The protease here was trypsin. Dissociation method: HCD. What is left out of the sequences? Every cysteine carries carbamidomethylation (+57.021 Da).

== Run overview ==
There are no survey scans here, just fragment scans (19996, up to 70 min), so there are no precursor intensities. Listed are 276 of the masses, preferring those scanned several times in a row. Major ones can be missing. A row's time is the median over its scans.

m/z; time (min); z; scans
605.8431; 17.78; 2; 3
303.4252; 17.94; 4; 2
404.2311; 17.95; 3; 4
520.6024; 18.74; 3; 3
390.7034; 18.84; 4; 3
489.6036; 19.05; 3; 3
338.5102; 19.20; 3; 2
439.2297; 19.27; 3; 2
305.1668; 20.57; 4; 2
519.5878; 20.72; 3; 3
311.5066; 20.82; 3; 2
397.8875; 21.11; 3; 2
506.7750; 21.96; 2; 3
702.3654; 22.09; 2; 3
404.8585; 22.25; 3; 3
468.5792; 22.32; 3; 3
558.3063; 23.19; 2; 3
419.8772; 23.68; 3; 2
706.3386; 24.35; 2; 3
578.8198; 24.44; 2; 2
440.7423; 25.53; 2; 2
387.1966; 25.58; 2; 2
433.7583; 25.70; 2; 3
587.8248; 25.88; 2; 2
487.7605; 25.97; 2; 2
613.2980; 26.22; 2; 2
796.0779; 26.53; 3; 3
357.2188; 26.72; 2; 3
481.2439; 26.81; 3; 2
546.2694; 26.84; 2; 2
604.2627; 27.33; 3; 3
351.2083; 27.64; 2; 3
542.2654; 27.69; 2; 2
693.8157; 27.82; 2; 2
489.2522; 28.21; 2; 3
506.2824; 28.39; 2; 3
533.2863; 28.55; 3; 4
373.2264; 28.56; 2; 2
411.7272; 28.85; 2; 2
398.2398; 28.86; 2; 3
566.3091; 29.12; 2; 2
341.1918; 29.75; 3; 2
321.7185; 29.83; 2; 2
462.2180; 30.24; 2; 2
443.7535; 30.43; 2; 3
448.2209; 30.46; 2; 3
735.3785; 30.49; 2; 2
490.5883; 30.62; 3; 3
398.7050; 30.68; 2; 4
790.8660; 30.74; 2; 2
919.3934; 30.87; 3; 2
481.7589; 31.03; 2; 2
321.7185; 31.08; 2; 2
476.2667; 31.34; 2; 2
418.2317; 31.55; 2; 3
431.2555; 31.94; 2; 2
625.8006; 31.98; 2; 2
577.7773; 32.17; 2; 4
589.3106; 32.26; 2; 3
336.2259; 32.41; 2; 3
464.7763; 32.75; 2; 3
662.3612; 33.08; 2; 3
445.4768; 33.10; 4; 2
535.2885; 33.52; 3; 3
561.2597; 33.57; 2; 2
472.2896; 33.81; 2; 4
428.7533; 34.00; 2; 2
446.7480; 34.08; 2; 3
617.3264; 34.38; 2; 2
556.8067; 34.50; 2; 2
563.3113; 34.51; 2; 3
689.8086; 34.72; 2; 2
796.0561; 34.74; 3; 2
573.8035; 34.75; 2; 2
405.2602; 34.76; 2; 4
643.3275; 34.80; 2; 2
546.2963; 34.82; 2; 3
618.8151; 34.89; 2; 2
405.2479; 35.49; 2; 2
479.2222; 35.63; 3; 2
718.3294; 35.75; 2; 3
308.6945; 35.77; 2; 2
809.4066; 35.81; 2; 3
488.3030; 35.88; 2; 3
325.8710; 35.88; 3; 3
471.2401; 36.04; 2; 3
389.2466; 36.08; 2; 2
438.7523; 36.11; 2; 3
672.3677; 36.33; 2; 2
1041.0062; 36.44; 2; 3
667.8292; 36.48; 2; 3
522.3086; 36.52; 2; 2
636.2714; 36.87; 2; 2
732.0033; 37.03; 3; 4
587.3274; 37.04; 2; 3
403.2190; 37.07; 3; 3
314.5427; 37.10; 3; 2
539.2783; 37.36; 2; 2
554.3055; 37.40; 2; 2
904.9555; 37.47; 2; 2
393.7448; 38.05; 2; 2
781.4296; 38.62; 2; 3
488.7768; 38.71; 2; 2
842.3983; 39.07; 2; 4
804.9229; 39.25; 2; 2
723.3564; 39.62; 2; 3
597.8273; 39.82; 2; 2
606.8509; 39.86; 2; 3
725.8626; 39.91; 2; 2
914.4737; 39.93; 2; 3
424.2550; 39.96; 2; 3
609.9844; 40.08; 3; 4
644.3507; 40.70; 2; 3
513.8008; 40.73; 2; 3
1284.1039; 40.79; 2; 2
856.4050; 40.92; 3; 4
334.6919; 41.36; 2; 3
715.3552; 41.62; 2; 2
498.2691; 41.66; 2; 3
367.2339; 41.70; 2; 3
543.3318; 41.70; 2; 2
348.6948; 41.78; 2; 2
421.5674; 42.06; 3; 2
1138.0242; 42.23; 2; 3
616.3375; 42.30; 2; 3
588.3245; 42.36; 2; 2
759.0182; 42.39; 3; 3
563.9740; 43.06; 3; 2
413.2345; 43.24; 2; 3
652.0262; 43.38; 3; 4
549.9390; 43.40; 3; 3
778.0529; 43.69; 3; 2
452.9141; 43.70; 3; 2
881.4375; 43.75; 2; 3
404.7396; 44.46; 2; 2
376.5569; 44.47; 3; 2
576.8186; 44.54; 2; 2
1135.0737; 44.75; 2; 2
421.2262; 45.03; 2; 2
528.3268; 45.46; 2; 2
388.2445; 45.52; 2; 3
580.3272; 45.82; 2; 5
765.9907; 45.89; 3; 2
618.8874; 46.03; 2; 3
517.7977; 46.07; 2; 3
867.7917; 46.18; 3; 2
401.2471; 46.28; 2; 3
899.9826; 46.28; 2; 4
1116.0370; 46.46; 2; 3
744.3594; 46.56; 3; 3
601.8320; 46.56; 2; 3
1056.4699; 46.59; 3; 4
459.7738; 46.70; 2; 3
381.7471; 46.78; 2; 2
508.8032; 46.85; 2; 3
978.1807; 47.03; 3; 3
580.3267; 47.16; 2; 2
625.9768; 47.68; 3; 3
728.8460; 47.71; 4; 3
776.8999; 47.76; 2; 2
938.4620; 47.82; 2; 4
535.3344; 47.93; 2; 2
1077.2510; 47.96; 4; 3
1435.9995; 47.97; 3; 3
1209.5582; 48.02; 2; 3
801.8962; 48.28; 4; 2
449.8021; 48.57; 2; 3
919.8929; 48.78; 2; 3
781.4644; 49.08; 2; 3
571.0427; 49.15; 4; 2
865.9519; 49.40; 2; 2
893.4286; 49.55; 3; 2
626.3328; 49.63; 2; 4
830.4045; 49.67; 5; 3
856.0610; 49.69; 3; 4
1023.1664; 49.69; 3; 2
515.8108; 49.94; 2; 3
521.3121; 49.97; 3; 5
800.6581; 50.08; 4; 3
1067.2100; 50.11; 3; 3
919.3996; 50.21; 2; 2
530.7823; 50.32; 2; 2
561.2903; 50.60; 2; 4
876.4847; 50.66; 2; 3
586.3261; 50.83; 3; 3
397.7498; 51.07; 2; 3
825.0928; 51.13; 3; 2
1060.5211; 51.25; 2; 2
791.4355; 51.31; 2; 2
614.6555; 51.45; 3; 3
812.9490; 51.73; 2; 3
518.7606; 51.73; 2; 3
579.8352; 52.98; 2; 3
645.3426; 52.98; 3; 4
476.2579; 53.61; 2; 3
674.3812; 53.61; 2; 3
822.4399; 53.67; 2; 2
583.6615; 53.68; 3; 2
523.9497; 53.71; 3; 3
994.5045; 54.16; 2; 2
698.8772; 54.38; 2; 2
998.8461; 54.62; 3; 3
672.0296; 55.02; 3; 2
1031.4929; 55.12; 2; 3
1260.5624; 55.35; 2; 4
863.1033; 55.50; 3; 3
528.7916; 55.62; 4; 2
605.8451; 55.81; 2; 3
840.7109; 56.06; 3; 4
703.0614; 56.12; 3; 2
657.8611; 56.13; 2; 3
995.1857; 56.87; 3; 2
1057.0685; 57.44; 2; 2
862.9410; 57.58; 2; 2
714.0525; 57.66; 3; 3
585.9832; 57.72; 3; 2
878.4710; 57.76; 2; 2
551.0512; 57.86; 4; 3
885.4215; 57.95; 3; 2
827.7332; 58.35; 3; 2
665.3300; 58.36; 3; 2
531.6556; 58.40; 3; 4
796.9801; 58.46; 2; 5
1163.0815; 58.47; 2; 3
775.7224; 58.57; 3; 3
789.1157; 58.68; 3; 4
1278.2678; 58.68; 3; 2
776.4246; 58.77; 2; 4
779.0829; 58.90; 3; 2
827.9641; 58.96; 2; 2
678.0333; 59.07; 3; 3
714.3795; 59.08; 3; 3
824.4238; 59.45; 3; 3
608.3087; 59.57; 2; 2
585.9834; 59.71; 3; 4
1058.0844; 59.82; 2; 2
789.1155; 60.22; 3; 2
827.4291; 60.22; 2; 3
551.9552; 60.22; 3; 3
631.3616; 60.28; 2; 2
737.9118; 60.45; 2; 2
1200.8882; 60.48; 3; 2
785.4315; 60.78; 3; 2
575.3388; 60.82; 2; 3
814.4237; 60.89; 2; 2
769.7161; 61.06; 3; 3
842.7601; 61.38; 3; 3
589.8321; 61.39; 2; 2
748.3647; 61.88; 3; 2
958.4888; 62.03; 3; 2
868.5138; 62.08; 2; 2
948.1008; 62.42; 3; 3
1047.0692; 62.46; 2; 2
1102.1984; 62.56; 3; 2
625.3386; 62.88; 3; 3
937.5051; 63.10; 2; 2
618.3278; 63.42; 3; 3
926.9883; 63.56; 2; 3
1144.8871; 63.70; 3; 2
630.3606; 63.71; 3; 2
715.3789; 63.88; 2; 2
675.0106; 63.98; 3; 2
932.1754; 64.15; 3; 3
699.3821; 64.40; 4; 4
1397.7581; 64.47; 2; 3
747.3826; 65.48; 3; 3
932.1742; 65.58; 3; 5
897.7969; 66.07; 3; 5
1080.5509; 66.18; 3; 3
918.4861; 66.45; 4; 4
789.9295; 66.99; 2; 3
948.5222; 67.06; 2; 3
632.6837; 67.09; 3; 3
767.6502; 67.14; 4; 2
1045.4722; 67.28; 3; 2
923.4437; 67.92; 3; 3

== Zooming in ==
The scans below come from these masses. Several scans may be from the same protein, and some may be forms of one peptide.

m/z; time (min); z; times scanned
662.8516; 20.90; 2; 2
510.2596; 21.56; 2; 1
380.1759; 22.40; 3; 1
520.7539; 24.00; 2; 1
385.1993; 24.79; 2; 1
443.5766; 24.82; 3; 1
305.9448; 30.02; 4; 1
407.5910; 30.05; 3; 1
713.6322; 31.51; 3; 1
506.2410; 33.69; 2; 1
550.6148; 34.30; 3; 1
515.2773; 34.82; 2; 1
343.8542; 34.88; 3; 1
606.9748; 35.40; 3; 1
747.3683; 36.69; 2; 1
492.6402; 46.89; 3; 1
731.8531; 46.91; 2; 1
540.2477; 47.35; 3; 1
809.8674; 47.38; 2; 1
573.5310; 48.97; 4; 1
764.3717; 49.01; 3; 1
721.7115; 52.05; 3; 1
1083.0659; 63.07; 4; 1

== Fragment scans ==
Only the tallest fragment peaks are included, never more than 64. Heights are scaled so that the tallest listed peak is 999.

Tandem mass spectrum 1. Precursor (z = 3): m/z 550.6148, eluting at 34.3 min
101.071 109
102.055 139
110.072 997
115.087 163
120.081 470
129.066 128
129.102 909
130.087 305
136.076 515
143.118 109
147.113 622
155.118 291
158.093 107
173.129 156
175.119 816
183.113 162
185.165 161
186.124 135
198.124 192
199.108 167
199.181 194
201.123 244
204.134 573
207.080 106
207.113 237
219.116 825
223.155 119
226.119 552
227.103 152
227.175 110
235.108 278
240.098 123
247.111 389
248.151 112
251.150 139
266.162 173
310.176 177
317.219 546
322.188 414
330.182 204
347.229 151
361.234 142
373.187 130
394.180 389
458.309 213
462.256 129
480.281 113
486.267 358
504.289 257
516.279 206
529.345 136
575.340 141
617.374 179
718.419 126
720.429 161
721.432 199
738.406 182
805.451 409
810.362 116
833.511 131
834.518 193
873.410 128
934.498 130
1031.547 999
What each peak is: immonium Q (101.071); immonium E (102.055); immonium F (120.081); y1-NH3 (158.093); y1 (175.119); b2-CH4SO (183.113); a2 (219.116); b2 (247.111); b3-CH4SO (330.182); int(FPQ) (373.187); b3 (394.180); y4 (504.289); y9^2+ (516.279); y5 (617.374); y6 (718.419); y7 (805.451); y8 (934.498); y9 (1031.547)
Ranked matches:
1) M[Oxidation]VFPQPESTLSNKR (very strong)
Protein: PHD finger protein 20-like protein 1 (PHF20L1, A8MW92, Homo sapiens)

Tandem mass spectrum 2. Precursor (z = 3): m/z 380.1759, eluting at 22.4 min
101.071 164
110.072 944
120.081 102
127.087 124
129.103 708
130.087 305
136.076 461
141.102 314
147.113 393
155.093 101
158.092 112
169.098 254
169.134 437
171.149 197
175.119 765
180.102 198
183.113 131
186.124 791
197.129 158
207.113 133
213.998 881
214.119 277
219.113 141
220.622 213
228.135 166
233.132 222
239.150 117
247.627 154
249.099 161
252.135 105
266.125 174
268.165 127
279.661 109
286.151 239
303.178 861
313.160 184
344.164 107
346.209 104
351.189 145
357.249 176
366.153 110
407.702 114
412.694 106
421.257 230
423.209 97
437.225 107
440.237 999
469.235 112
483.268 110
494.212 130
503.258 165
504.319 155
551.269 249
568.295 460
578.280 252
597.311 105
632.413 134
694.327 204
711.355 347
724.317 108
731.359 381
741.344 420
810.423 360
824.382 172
What each peak is: immonium Q (101.071); immonium H (110.072); immonium Y (136.076); y1-NH3 (158.092); y1 (175.119); b2-CH4SO (197.129); y3^2+ (220.622); a2 (233.132); y2-NH3 (286.151); y2 (303.178); b3-CH4SO (344.164); y3-NH3 (423.209); y3 (440.237); y4-NH3 (551.269); y4 (568.295); y5 (731.359)
Ranked matches:
1) M[Oxidation]LM[Oxidation]YQHQR (very strong)
Protein: tRNA (guanine(26)-N(2))-dimethyltransferase (TRMT1, Q9NXH9, Homo sapiens)
Probably co-isolated: INVVNNHQAK/3 at m/z 379.54, with y1 (147.113); b2 (228.135); y3 (346.209); y4 (483.268); y5 (597.311); y6 (711.355); y7 (810.423)

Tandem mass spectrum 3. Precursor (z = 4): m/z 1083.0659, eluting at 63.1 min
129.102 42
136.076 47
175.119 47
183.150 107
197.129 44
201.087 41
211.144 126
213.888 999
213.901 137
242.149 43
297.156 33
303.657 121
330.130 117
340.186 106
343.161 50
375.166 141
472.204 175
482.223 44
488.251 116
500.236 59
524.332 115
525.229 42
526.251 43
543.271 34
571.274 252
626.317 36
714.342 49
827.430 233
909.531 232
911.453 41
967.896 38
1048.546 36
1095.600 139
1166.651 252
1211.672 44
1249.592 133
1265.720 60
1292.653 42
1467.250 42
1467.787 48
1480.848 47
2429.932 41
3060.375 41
What each peak is: immonium Y (136.076); y1 (175.119); int(AEE) (330.130); int(PIE) (340.186); b4 (343.161); int(PYN) (375.166); b5 (472.204); int(PYNI) (488.251); y4 (524.332); b6 (571.274); int(PLSQAE) (626.317); y8 (909.531); y9 (1095.600); y10 (1166.651); y11 (1265.720)
Ranked matches:
1) AAAEEVPIEPYNIPLSQAEVIQEGSDVTLVAWGTQVHVIR (weak)
Protein: 2-oxoisovalerate dehydrogenase subunit beta, mitochondrial (BCKDHB, P21953, Homo sapiens), if the peptide is right

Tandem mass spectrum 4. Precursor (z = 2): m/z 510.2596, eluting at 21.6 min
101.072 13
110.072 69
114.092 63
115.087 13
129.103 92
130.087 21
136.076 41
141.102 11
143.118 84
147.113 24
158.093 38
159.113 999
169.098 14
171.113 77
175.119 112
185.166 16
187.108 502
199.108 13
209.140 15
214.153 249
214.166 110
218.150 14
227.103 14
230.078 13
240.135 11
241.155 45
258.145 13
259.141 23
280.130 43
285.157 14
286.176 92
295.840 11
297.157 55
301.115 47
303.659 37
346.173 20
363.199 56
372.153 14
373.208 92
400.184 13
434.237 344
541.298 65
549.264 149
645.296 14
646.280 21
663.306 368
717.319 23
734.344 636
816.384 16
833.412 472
What each peak is: int(VA-CO) (143.118); y1-NH3 (158.093); a2 (159.113); b2-H2O (169.098); int(VA) (171.113); y1 (175.119); b2 (187.108); int(ND) (230.078); y2-NH3 (259.141); int(VAN) (285.157); b3 (286.176); int(AND) (301.115); y3-NH3 (346.173); y3 (363.199); int(ANDA) (372.153); int(VAND) (400.184); y4 (434.237); y5 (549.264); y6-H2O (645.296); y6-NH3 (646.280); y6 (663.306); y7-NH3 (717.319); y7 (734.344); y8-NH3 (816.384); y8 (833.412)
Ranked matches:
1) SVVANDASTR (very strong)
Protein: tRNA (guanine(26)-N(2))-dimethyltransferase (TRMT1, Q9NXH9, Homo sapiens)

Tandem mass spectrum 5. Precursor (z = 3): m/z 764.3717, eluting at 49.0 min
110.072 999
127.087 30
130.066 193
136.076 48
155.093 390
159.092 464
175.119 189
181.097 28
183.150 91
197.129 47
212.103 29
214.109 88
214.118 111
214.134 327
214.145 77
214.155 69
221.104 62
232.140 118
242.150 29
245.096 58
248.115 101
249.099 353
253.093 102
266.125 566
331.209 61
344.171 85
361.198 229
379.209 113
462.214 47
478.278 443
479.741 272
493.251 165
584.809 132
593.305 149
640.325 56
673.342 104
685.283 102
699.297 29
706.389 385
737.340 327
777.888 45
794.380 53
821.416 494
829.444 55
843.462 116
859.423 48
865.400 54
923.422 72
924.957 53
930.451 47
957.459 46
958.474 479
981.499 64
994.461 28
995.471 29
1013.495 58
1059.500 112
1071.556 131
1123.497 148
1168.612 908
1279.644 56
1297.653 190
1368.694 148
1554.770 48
What each peak is: immonium H (110.072); immonium W (159.092); y1 (175.119); int(GGP) (212.103); int(QL-CO) (214.155); y2 (232.140); int(QL) (242.150); int(PM[Oxidation]) (245.096); b2-H2O (248.115); b2-NH3 (249.099); int(HD) (253.093); b2 (266.125); y3 (331.209); b3-H2O (361.198); b3 (379.209); b8^2+ (462.214); y4 (478.278); y8^2+ (479.741); b5 (493.251); y10^2+ (584.809); y5 (593.305); y11-H2O^2+ (640.325); b7-CH4SO (673.342); y6 (706.389); b7 (737.340); y13^2+ (777.888); y7 (821.416); b8-CH4SO (859.423); b8 (923.422); y8 (958.474); y18-CH4SO^2+ (981.499); b9 (994.461); b9 isotope (995.471); y18^2+ (1013.495); b10-CH4SO (1059.500); y9 (1071.556); b10 (1123.497); y10 (1168.612); y11-H2O (1279.644); y11 (1297.653); y12 (1368.694); y13 (1554.770)
Ranked matches:
1) HQLGGPM[Oxidation]WAEPIHDLDFVGR (very strong)
Protein: tRNA (guanine(26)-N(2))-dimethyltransferase (TRMT1, Q9NXH9, Homo sapiens)

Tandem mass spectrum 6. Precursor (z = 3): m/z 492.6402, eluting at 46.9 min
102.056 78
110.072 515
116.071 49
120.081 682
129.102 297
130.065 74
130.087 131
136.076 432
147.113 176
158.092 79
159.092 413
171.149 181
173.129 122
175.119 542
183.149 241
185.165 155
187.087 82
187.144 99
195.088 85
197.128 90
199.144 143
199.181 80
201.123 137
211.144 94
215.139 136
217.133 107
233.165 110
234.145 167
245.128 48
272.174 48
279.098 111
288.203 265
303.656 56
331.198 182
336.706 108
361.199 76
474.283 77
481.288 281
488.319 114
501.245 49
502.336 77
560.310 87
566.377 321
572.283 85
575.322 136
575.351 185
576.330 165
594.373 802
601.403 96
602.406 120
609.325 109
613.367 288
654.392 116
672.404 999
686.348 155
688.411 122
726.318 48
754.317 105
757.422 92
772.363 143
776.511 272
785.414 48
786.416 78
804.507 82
What each peak is: y1-NH3 (158.092); y1 (175.119); y2 (288.203); y6^2+ (336.706); b4 (481.288); y4 (488.319); a5 (566.377); y5 (575.351); b5 (594.373); y6-H2O (654.392); y6 (672.404); a7 (776.511); b7 (804.507)
Ranked matches:
1) IRPNLPIPSTVLR (very strong)
Protein: Zinc finger protein 318 (ZNF318, Q5VUA4, Homo sapiens)
Probably co-isolated: ITREEGVLTLWR/3 at m/z 491.61, with b2 (215.139); y2 (361.199); y3 (474.283); b6 (686.348); y5 (688.411); b7 (785.414)

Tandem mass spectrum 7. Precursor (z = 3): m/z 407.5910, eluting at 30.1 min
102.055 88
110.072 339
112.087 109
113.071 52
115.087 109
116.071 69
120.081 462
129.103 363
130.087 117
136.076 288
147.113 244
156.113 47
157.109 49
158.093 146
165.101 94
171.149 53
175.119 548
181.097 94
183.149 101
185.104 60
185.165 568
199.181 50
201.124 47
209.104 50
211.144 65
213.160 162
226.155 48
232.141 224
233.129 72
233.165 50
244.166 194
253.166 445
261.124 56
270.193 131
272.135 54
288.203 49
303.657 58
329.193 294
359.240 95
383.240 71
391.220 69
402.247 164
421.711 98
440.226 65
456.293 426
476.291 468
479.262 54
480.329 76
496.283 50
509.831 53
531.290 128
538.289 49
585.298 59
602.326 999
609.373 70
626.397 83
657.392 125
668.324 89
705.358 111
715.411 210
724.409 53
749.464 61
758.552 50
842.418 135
What each peak is: immonium E (102.055); immonium R-NH3 (112.087); y1-H2O (157.109); y1-NH3 (158.093); y1 (175.119); b2-NH3 (253.166); b2 (270.193); y2 (288.203); y3 (359.240); b6^2+ (383.240); y4 (456.293); y8^2+ (476.291); b4 (480.329); b5 (609.373); y6-NH3 (724.409)
Ranked matches:
1) LRPLERPALR (very strong)
Protein: PHD finger protein 20-like protein 1 (PHF20L1, A8MW92, Homo sapiens)

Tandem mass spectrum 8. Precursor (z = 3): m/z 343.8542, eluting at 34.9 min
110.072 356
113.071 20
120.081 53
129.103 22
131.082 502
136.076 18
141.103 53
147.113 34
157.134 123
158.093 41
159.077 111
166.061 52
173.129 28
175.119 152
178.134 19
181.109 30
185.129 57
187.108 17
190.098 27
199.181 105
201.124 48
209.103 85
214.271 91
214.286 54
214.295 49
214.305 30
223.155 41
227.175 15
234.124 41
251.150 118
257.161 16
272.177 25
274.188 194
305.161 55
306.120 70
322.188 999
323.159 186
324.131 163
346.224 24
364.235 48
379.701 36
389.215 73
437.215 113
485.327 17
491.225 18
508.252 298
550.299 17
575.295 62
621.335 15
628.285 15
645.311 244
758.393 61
What each peak is: immonium H (110.072); immonium F (120.081); a2 (131.082); int(AL-CO) (157.134); y1-NH3 (158.093); b2 (159.077); y1 (175.119); int(HA-CO) (181.109); int(AL) (185.129); int(LL-CO) (199.181); int(HA) (209.103); int(LH-CO) (223.155); int(LL) (227.175); int(LH) (251.150); y2-NH3 (305.161); y2 (322.188); y5^2+ (323.159); int(HAD) (324.131); int(LLH) (364.235); y6^2+ (379.701); y3 (437.215); y4-NH3 (491.225); y4 (508.252); y5-NH3 (628.285); y5 (645.311); y6 (758.393)
Ranked matches:
1) SALLHADFR (very strong)
Protein: tRNA (guanine(26)-N(2))-dimethyltransferase (TRMT1, Q9NXH9, Homo sapiens)

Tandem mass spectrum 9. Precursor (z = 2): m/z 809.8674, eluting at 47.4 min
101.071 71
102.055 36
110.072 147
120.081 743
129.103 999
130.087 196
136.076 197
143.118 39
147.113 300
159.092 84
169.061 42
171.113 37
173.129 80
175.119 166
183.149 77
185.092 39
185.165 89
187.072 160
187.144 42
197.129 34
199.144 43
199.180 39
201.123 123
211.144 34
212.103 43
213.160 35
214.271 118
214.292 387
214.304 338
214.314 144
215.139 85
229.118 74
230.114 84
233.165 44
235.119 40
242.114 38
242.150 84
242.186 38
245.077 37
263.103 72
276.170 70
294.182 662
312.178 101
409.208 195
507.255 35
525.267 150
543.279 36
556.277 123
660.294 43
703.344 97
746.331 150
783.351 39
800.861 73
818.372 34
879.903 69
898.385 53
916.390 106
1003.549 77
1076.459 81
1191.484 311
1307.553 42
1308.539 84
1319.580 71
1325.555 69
What each peak is: a1 (102.055); immonium F (120.081); y1-H2O (129.103); y1-NH3 (130.087); int(GL-CO) (143.118); y1 (147.113); b2-H2O (169.061); int(GL) (171.113); b2 (187.072); int(LK) (242.186); int(DE) (245.077); int(DF) (263.103); y2-H2O (276.170); y2 (294.182); y3 (409.208); b5-H2O (525.267); b5 (543.279); y4 (556.277); y10^2+ (660.294); y5 (703.344); b7-H2O (783.351); p-H2O^2+ (800.861); y6 (818.372); b8-H2O (898.385); b8 (916.390); y8 (1076.459); y9 (1191.484); b11-H2O (1307.553); b11-NH3 (1308.539); y10 (1319.580); b11 (1325.555)
Ranked matches:
1) EGLKDEEDFFDFK (very strong)
Protein: PHD finger protein 20-like protein 1 (PHF20L1, A8MW92, Homo sapiens)

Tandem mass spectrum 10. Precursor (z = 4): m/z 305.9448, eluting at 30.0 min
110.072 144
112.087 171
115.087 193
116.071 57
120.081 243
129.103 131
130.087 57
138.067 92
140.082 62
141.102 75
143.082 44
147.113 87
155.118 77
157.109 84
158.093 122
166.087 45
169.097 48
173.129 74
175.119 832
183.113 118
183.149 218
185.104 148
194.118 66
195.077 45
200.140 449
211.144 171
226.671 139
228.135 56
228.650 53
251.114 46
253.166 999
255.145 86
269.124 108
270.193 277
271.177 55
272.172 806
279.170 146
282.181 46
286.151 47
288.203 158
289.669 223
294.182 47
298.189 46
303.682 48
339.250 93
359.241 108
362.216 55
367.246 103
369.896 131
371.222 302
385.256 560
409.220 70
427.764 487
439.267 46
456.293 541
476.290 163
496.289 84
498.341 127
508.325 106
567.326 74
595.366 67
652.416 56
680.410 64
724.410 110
The same neutral mass as scan 7, in a different charge state and at about the same time. The peaks in common include scan 7's b2, y1, y2, y3, y4 and y8^2+.
What each peak is: immonium R-NH3 (112.087); int(PA-CO) (141.102); y1-H2O (157.109); y1-NH3 (158.093); int(PA) (169.097); y1 (175.119); int(PL-CO) (183.149); int(PL) (211.144); y4^2+ (228.650); b2-NH3 (253.166); b2 (270.193); y2-NH3 (271.177); int(PAL) (282.181); int(ER) (286.151); y2 (288.203); y5-NH3^2+ (298.189); a3 (339.250); y3 (359.241); y6-H2O^2+ (362.216); b3 (367.246); y9^3+ (369.896); y6^2+ (371.222); y7^2+ (427.764); y4-NH3 (439.267); y4 (456.293); y8^2+ (476.290); int(RPLE) (496.289); y5-NH3 (595.366); y6-NH3 (724.410)
Ranked matches:
1) LRPLERPALR (very strong)
Protein: PHD finger protein 20-like protein 1 (PHF20L1, A8MW92, Homo sapiens)

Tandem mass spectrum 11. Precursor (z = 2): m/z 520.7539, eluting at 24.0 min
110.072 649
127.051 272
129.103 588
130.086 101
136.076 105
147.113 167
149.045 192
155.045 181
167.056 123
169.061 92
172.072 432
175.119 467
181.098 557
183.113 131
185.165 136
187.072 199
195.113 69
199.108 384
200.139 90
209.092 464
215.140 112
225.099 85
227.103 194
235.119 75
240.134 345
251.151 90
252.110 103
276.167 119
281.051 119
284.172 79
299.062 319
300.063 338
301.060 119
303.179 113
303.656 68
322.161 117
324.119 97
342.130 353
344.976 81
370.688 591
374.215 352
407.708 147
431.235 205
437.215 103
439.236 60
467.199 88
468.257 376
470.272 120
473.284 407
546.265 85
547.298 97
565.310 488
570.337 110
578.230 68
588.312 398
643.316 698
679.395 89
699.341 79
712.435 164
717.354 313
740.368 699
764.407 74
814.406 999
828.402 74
What each peak is: y1 (175.119); a2 (199.108); b2-H2O (209.092); b2 (227.103); y2 (303.179); int(PED-H2O) (324.119); int(PED) (342.130); y3 (374.215); y7^2+ (407.708); y4 (473.284); y5 (588.312); y6-H2O (699.341); y6 (717.354); y7 (814.406)
Ranked matches:
1) EPPEDVAQR (very strong)
Protein: tRNA (guanine(26)-N(2))-dimethyltransferase (TRMT1, Q9NXH9, Homo sapiens)

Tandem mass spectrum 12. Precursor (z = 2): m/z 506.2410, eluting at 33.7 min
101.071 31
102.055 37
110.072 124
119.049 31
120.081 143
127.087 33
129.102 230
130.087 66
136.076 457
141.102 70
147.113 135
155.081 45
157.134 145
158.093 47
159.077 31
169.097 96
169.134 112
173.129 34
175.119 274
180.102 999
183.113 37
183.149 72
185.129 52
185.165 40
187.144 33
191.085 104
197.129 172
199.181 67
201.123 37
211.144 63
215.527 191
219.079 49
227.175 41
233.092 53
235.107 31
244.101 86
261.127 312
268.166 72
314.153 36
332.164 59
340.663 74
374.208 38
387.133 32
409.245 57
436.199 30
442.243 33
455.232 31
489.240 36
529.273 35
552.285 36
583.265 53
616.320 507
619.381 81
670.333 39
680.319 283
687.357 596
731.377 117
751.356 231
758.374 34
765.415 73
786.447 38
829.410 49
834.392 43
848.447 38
What each peak is: immonium F (120.081); y1-NH3 (158.093); y1 (175.119); b2-CH4SO (197.129); b2 (261.127); b3-CH4SO (268.166); b3-H2O (314.153); b3 (332.164); y5^2+ (340.663); y3 (436.199); y4 (583.265); y5-CH4SO (616.320); y5 (680.319); y6-CH4SO (687.357); y6 (751.356); y7-CH4SO (834.392)
Ranked matches:
1) LM[Oxidation]APFNM[Oxidation]R (very strong)
Protein: Splicing factor YJU2 (YJU2, Q9BW85, Homo sapiens)

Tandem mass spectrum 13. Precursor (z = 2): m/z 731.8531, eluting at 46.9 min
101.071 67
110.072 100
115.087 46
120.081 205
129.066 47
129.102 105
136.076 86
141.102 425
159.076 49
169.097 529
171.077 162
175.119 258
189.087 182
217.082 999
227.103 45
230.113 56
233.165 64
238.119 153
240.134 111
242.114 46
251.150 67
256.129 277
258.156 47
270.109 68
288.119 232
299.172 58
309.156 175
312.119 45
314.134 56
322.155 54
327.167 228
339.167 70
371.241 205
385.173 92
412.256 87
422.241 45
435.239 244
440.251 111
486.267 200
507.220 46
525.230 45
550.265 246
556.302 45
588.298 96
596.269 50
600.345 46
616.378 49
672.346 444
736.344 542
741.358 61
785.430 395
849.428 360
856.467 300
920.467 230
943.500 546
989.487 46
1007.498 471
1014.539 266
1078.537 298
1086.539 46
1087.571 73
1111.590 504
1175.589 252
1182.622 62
What each peak is: int(AP-CO) (141.102); int(AS) (159.076); int(AP) (169.097); y1 (175.119); a2 (189.087); b2 (217.082); int(ASA) (230.113); int(PAS-H2O) (238.119); int(APA) (240.134); int(PAS) (256.129); y2-CH4SO (258.156); b3-H2O (270.109); b3 (288.119); y2 (322.155); int(APAS) (327.167); y3-CH4SO (371.241); b4 (385.173); y3 (435.239); int(PASAL) (440.251); y4-CH4SO (486.267); b6-H2O (525.230); y4 (550.265); y10-CH4SO^2+ (556.302); y10^2+ (588.298); b7-H2O (596.269); y5-CH4SO (672.346); y5 (736.344); y6-CH4SO (785.430); y6 (849.428); y7-CH4SO (856.467); y7 (920.467); y8-CH4SO (943.500); y8-H2O (989.487); y8 (1007.498); y9-CH4SO (1014.539); y9 (1078.537); y10-CH4SO (1111.590); y10 (1175.589); y11-CH4SO (1182.622)
Ranked matches:
1) TDAPASALWDIM[Oxidation]R (very strong)
Protein: tRNA (guanine(26)-N(2))-dimethyltransferase (TRMT1, Q9NXH9, Homo sapiens)

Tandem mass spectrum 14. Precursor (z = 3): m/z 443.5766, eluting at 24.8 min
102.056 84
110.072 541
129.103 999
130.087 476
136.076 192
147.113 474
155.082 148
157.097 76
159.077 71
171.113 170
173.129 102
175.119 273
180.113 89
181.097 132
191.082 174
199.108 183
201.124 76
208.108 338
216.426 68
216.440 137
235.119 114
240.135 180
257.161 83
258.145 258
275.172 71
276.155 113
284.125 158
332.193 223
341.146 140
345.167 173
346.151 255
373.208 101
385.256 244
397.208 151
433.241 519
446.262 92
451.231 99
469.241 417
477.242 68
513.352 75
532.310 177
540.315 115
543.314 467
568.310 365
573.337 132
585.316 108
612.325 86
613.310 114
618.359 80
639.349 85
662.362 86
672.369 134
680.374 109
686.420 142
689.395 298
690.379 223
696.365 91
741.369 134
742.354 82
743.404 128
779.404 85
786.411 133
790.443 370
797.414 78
What each peak is: immonium E (102.056); y1-H2O (129.103); y1-NH3 (130.087); y1 (147.113); y2-H2O (257.161); y2-NH3 (258.145); y2 (275.172); int(PGE) (284.125); y3 (332.193); int(GPGE) (341.146); y4 (433.241); b5-H2O (451.231); b5 (469.241); y5 (532.310); a6 (540.315); b6 (568.310); b7 (639.349); y7-H2O (672.369); y7 (690.379); b8 (696.365); y8-H2O (743.404); b9-H2O (779.404); b9 (797.414)
Ranked matches:
1) KGPGEVAGTVTGQK (very strong)
Protein: N(6)-adenosine-methyltransferase catalytic subunit METTL3 (METTL3, Q86U44, Homo sapiens)

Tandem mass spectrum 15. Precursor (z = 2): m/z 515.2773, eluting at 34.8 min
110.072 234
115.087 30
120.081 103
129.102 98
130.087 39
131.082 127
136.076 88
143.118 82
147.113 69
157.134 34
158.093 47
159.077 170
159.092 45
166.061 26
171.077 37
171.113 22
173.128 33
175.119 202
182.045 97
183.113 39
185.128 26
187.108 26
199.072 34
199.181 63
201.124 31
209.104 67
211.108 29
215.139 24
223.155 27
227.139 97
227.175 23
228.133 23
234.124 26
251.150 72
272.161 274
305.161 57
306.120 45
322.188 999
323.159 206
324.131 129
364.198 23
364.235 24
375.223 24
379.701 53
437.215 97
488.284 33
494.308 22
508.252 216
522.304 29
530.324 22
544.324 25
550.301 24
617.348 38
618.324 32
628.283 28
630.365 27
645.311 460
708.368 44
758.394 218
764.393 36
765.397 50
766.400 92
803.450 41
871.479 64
The same neutral mass as scan 8, in a different charge state and at about the same time. The peaks in common include scan 8's y1, y2, y3, y4, y5, y5^2+, y6 and y6^2+.
What each peak is: immonium H (110.072); immonium F (120.081); a2 (131.082); int(AL-CO) (157.134); y1-NH3 (158.093); b2 (159.077); y1 (175.119); int(AL) (185.128); int(LL-CO) (199.181); int(HA) (209.104); int(LH-CO) (223.155); int(LL) (227.175); int(LH) (251.150); b3 (272.161); y2-NH3 (305.161); y2 (322.188); y5^2+ (323.159); int(HAD) (324.131); int(LLH) (364.235); y6^2+ (379.701); y3 (437.215); a5 (494.308); y4 (508.252); b5 (522.304); y5-NH3 (628.283); y5 (645.311); b7 (708.368); y6 (758.394); y7 (871.479)
Ranked matches:
1) SALLHADFR (very strong)
Protein: tRNA (guanine(26)-N(2))-dimethyltransferase (TRMT1, Q9NXH9, Homo sapiens)

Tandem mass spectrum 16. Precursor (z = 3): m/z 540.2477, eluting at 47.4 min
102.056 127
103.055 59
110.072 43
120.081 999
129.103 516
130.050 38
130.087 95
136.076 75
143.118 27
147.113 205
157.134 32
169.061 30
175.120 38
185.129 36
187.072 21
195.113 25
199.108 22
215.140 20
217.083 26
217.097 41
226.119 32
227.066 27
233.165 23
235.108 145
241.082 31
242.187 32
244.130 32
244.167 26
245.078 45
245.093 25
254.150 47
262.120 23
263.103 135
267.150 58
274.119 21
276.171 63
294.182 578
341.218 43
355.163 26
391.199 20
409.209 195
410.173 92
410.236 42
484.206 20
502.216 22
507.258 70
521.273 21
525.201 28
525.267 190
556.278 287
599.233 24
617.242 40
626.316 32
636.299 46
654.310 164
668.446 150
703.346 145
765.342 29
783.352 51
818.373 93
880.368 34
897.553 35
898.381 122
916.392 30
The same neutral mass as scan 9, at another charge and at about the same time. Recurring here: that scan's b2, b8, y1, y2, y3, y4, y5 and y6.
What each peak is: a1 (102.056); immonium F (120.081); y1-H2O (129.103); y1-NH3 (130.087); y1 (147.113); b2-H2O (169.061); b2 (187.072); int(DE-CO) (217.083); int(DE-H2O) (227.066); int(DF-CO) (235.108); int(LK) (242.187); int(KD) (244.130); int(DE) (245.078); int(DF) (263.103); y2-H2O (276.171); y2 (294.182); y3-H2O (391.199); y3 (409.209); int(DFF) (410.173); b4-H2O (410.236); int(KDEE) (502.216); int(DFFD) (525.201); b5-H2O (525.267); y4 (556.278); b6-H2O (654.310); y5 (703.346); b7-H2O (783.352); y6 (818.373); b8-H2O (898.381); b8 (916.392)
Ranked matches:
1) EGLKDEEDFFDFK (very strong)
Protein: PHD finger protein 20-like protein 1 (PHF20L1, A8MW92, Homo sapiens)

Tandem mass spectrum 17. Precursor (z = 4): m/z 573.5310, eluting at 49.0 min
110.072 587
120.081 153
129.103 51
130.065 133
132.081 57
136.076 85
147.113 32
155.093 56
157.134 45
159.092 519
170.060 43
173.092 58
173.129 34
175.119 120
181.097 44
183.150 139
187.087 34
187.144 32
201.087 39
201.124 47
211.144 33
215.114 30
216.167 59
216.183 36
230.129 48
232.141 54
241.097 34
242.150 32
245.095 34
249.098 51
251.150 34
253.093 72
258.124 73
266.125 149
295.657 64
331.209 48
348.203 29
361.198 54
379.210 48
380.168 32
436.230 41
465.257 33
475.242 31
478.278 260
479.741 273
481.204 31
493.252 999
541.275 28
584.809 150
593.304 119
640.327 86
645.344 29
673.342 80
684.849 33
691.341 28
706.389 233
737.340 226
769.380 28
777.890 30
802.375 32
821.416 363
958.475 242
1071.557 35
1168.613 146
Same neutral mass as scan 5, at another charge and at about the same time. Shared peaks include scan 5's y6, y7, y8, y8^2+, y9, y10, y10^2+ and y13^2+.
What each peak is: immonium H (110.072); immonium F (120.081); immonium W (159.092); int(AE-CO) (173.092); y1 (175.119); int(PI-CO) (183.150); int(AE) (201.087); int(PI) (211.144); y2-NH3 (215.114); int(WA-CO) (230.129); y2 (232.141); int(QL) (242.150); int(PM[Oxidation]) (245.095); b2-NH3 (249.098); int(IH) (251.150); int(HD) (253.093); int(WA) (258.124); b2 (266.125); b6^2+ (295.657); y3 (331.209); int(PIH) (348.203); b3-H2O (361.198); b3 (379.210); b4 (436.230); a5 (465.257); b5-H2O (475.242); y4 (478.278); y8^2+ (479.741); int(HDLD) (481.204); b5 (493.252); y10^2+ (584.809); y5 (593.304); y11-H2O^2+ (640.327); b7-CH4SO (673.342); y12^2+ (684.849); int(PIHDLD) (691.341); y6 (706.389); b7 (737.340); y13-NH3^2+ (769.380); y13^2+ (777.890); y7 (821.416); y8 (958.475); y9 (1071.557); y10 (1168.613)
Ranked matches:
1) HQLGGPM[Oxidation]WAEPIHDLDFVGR (very strong)
Protein: tRNA (guanine(26)-N(2))-dimethyltransferase (TRMT1, Q9NXH9, Homo sapiens)

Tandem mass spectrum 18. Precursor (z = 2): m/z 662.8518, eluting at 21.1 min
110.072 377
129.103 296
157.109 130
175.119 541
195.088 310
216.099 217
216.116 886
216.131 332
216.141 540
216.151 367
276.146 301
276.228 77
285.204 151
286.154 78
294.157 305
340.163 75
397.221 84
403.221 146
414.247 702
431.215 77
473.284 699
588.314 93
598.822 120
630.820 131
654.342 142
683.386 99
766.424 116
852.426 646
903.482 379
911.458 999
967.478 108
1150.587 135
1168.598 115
Compared with scan 11, this peptide measures about 284.20 Da heavier. Shared peaks include that scan's y1, y4 and y5.
What each peak is: y1-H2O (157.109); y1 (175.119); b2 (285.204); y2-NH3 (286.154); b3-NH3 (397.221); b3 (414.247); y4 (473.284); y5 (588.314); p-NH3^2+ (654.342); b7 (852.426); y8 (911.458); b10 (1150.587); y10 (1168.598)
Ranked matches:
1) RKEPPEDVAQR (very strong)
Protein: tRNA (guanine(26)-N(2))-dimethyltransferase (TRMT1, Q9NXH9, Homo sapiens)

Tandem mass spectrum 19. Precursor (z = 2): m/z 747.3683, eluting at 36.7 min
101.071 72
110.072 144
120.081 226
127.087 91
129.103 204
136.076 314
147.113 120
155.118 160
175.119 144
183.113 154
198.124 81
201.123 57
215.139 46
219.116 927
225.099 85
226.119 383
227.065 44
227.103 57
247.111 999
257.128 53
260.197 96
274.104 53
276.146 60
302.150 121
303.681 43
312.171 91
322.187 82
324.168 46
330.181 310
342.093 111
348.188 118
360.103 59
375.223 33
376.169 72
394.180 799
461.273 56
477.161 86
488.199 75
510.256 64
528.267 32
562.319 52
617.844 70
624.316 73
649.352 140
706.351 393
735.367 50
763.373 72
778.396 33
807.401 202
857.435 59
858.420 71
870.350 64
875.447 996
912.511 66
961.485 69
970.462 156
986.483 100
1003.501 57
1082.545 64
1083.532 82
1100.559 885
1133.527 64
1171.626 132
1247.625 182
Compared with scan 1, the neutral mass is about 156.10 Da lighter. Recurring here: scan 1's b2 and b3. Shifted by that mass: that scan's y4 to 348.188 (y3 here), y5 to 461.273 (y4 here), y6 to 562.319 (y5 here), y7 to 649.352 (y6 here), y8 to 778.396 (y7 here).
What each peak is: immonium Q (101.071); immonium F (120.081); y1-H2O (129.103); y1 (147.113); b2-CH4SO (183.113); int(PQ-CO) (198.124); int(LS) (201.123); int(TL) (215.139); a2 (219.116); int(PQ) (226.119); int(PE) (227.103); b2 (247.111); y3-H2O (330.181); y3 (348.188); b3-H2O (376.169); b3 (394.180); y4 (461.273); int(PESTL) (528.267); y5 (562.319); y11^2+ (624.316); y6 (649.352); y7 (778.396); y8-H2O (857.435); y8-NH3 (858.420); y8 (875.447); y9-NH3 (986.483); y9 (1003.501); y10-H2O (1082.545); y10-NH3 (1083.532); y10 (1100.559); y11 (1247.625)
Ranked matches:
1) M[Oxidation]VFPQPESTLSNK (very strong)
Protein: PHD finger protein 20-like protein 1 (PHF20L1, A8MW92, Homo sapiens)
Probably co-isolated: ENDYYTPTGEFR/2 at m/z 746.32, with y1 (175.119); y2 (322.187); y6 (706.351); y7 (807.401); y8 (970.462); y9 (1133.527)

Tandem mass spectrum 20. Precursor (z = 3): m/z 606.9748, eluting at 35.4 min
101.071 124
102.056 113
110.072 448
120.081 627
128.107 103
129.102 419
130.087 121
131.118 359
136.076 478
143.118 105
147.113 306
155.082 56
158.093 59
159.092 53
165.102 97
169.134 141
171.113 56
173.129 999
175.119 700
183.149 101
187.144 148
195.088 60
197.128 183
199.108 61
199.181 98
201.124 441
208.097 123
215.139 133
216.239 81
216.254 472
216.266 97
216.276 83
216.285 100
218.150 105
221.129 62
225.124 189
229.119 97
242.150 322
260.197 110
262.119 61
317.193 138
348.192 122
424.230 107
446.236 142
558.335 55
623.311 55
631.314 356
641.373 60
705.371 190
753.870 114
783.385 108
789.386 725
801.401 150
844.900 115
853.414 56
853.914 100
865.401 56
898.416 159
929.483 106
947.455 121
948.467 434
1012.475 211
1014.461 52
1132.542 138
What each peak is: immonium Q (101.071); immonium E (102.056); immonium F (120.081); y1-NH3 (158.093); y1 (175.119); b2-NH3 (225.124); b2 (242.150); y4 (446.236); y11^2+ (623.311); y6 (631.314); y13^2+ (753.870); y14^2+ (789.386); y15-NH3^2+ (844.900); y15^2+ (853.414); y15^2+ isotope (853.914); y9-NH3 (1014.461)
Ranked matches:
1) LQANFTIREDANPSSR (strong)
Protein: tRNA (guanine(26)-N(2))-dimethyltransferase (TRMT1, Q9NXH9, Homo sapiens)

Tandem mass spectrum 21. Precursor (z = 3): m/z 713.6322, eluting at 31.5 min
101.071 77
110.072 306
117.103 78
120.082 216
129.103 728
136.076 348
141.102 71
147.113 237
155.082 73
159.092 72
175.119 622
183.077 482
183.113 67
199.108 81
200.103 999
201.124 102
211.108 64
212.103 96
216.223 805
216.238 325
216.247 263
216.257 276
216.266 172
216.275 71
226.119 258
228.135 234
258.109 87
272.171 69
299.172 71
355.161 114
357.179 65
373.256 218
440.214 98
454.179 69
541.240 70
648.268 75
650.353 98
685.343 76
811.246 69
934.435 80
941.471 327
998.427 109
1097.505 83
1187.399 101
What each peak is: immonium Q (101.071); immonium F (120.082); y1-H2O (129.103); immonium Y (136.076); y1 (147.113); b2-NH3 (183.077); b2 (200.103); b3 (299.172); int(VQE) (357.179); y3 (454.179); y5-CH4SO (648.268); y8-CH4SO (934.435); y8 (998.427)
Ranked matches:
1) AQVQEFCDYGTKEECM[Oxidation]K (moderate)
Protein: N(6)-adenosine-methyltransferase catalytic subunit METTL3 (METTL3, Q86U44, Homo sapiens), if the peptide is right

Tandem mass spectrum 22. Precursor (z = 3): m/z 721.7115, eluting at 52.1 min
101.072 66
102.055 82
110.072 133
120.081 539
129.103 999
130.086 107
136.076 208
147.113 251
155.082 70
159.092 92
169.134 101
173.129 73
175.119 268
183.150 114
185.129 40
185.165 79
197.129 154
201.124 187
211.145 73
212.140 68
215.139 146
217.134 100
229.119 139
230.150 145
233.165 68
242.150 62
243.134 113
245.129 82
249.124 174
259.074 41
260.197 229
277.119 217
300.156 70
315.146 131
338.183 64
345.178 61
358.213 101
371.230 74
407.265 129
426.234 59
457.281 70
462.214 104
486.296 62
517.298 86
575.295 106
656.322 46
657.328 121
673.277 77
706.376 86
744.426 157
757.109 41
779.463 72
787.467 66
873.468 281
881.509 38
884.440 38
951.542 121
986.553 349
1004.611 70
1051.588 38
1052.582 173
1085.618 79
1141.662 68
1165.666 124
What each peak is: immonium Q (101.072); immonium E (102.055); y1-H2O (129.103); y1-NH3 (130.086); y1 (147.113); b2-H2O (212.140); b2 (230.150); y2 (260.197); b3 (345.178); y3-H2O (371.230); y4 (517.298); y6 (744.426); y7 (873.468); y8 (986.553); y9 (1085.618)
Ranked matches:
1) TKDSKLEM[Oxidation]EVLENLQELK (very strong)
Protein: Splicing factor YJU2 (YJU2, Q9BW85, Homo sapiens)

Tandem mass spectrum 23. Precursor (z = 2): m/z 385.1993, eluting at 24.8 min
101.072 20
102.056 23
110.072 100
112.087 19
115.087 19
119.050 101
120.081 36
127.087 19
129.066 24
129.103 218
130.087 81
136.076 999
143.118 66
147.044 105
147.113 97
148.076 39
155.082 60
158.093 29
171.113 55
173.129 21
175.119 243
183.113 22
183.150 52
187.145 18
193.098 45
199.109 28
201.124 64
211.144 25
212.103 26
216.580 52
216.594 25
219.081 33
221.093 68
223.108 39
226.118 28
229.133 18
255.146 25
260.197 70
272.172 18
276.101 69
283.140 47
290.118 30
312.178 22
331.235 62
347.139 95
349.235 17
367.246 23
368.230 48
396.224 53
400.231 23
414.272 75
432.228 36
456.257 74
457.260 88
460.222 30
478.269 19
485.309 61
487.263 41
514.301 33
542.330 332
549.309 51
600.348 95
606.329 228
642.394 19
What each peak is: y1-H2O (129.103); y1-NH3 (130.087); immonium Y (136.076); y1 (147.113); a2 (193.098); b2 (221.093); y2 (260.197); int(GAM[Oxidation]) (276.101); int(AM[Oxidation]A) (290.118); y3 (331.235); int(GAM[Oxidation]A) (347.139); y4-CH4SO (414.272); y4 (478.269); y5-CH4SO (485.309); y6-CH4SO (542.330); y5 (549.309); y6 (606.329)
Ranked matches:
1) YGAM[Oxidation]ALK (very strong)
Protein: tRNA (guanine(26)-N(2))-dimethyltransferase (TRMT1, Q9NXH9, Homo sapiens)

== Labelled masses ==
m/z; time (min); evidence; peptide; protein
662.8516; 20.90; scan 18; RKEPPEDVAQR; TRMT1
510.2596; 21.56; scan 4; SVVANDASTR; TRMT1
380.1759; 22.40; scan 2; M[Oxidation]LM[Oxidation]YQHQR; TRMT1
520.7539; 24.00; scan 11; EPPEDVAQR; TRMT1
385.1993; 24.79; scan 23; YGAM[Oxidation]ALK; TRMT1
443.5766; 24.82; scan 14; KGPGEVAGTVTGQK; METTL3
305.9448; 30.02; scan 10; LRPLERPALR; PHF20L1
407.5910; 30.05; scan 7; LRPLERPALR; PHF20L1
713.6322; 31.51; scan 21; AQVQEFCDYGTKEECM[Oxidation]K (uncertain); METTL3, if the peptide is right
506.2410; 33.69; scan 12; LM[Oxidation]APFNM[Oxidation]R; YJU2
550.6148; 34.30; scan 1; M[Oxidation]VFPQPESTLSNKR; PHF20L1
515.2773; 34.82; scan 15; SALLHADFR; TRMT1
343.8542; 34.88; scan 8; SALLHADFR; TRMT1
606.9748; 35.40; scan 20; LQANFTIREDANPSSR; TRMT1
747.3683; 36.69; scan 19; M[Oxidation]VFPQPESTLSNK; PHF20L1
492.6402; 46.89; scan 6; IRPNLPIPSTVLR; ZNF318
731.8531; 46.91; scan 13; TDAPASALWDIM[Oxidation]R; TRMT1
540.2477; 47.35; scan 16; EGLKDEEDFFDFK; PHF20L1
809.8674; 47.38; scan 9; EGLKDEEDFFDFK; PHF20L1
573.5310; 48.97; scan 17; HQLGGPM[Oxidation]WAEPIHDLDFVGR; TRMT1
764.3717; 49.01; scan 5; HQLGGPM[Oxidation]WAEPIHDLDFVGR; TRMT1
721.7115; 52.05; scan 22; TKDSKLEM[Oxidation]EVLENLQELK; YJU2
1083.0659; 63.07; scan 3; AAAEEVPIEPYNIPLSQAEVIQEGSDVTLVAWGTQVHVIR (uncertain); BCKDHB, if the peptide is right

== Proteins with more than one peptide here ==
- Scans 1, 7, 9, 10, 16 and 19: 4 peptides of PHD finger protein 20-like protein 1 (PHF20L1, A8MW92, Homo sapiens). These scans cover residues 65-74, 76-88 and 250-263 of its 1017 residues.
- Scans 2, 4, 5, 8, 11, 13, 15, 17, 18, 20 and 23: 9 peptides of tRNA (guanine(26)-N(2))-dimethyltransferase (TRMT1, Q9NXH9, Homo sapiens). These scans cover residues 179-188, 215-222, 277-283, 391-410, 467-475, 488-500, 529-544 and 587-597 of its 659 residues.
- Scans 12 and 22: 2 peptides of Splicing factor YJU2 (YJU2, Q9BW85, Homo sapiens). These scans cover residues 35-42 and 141-158 of its 323 residues.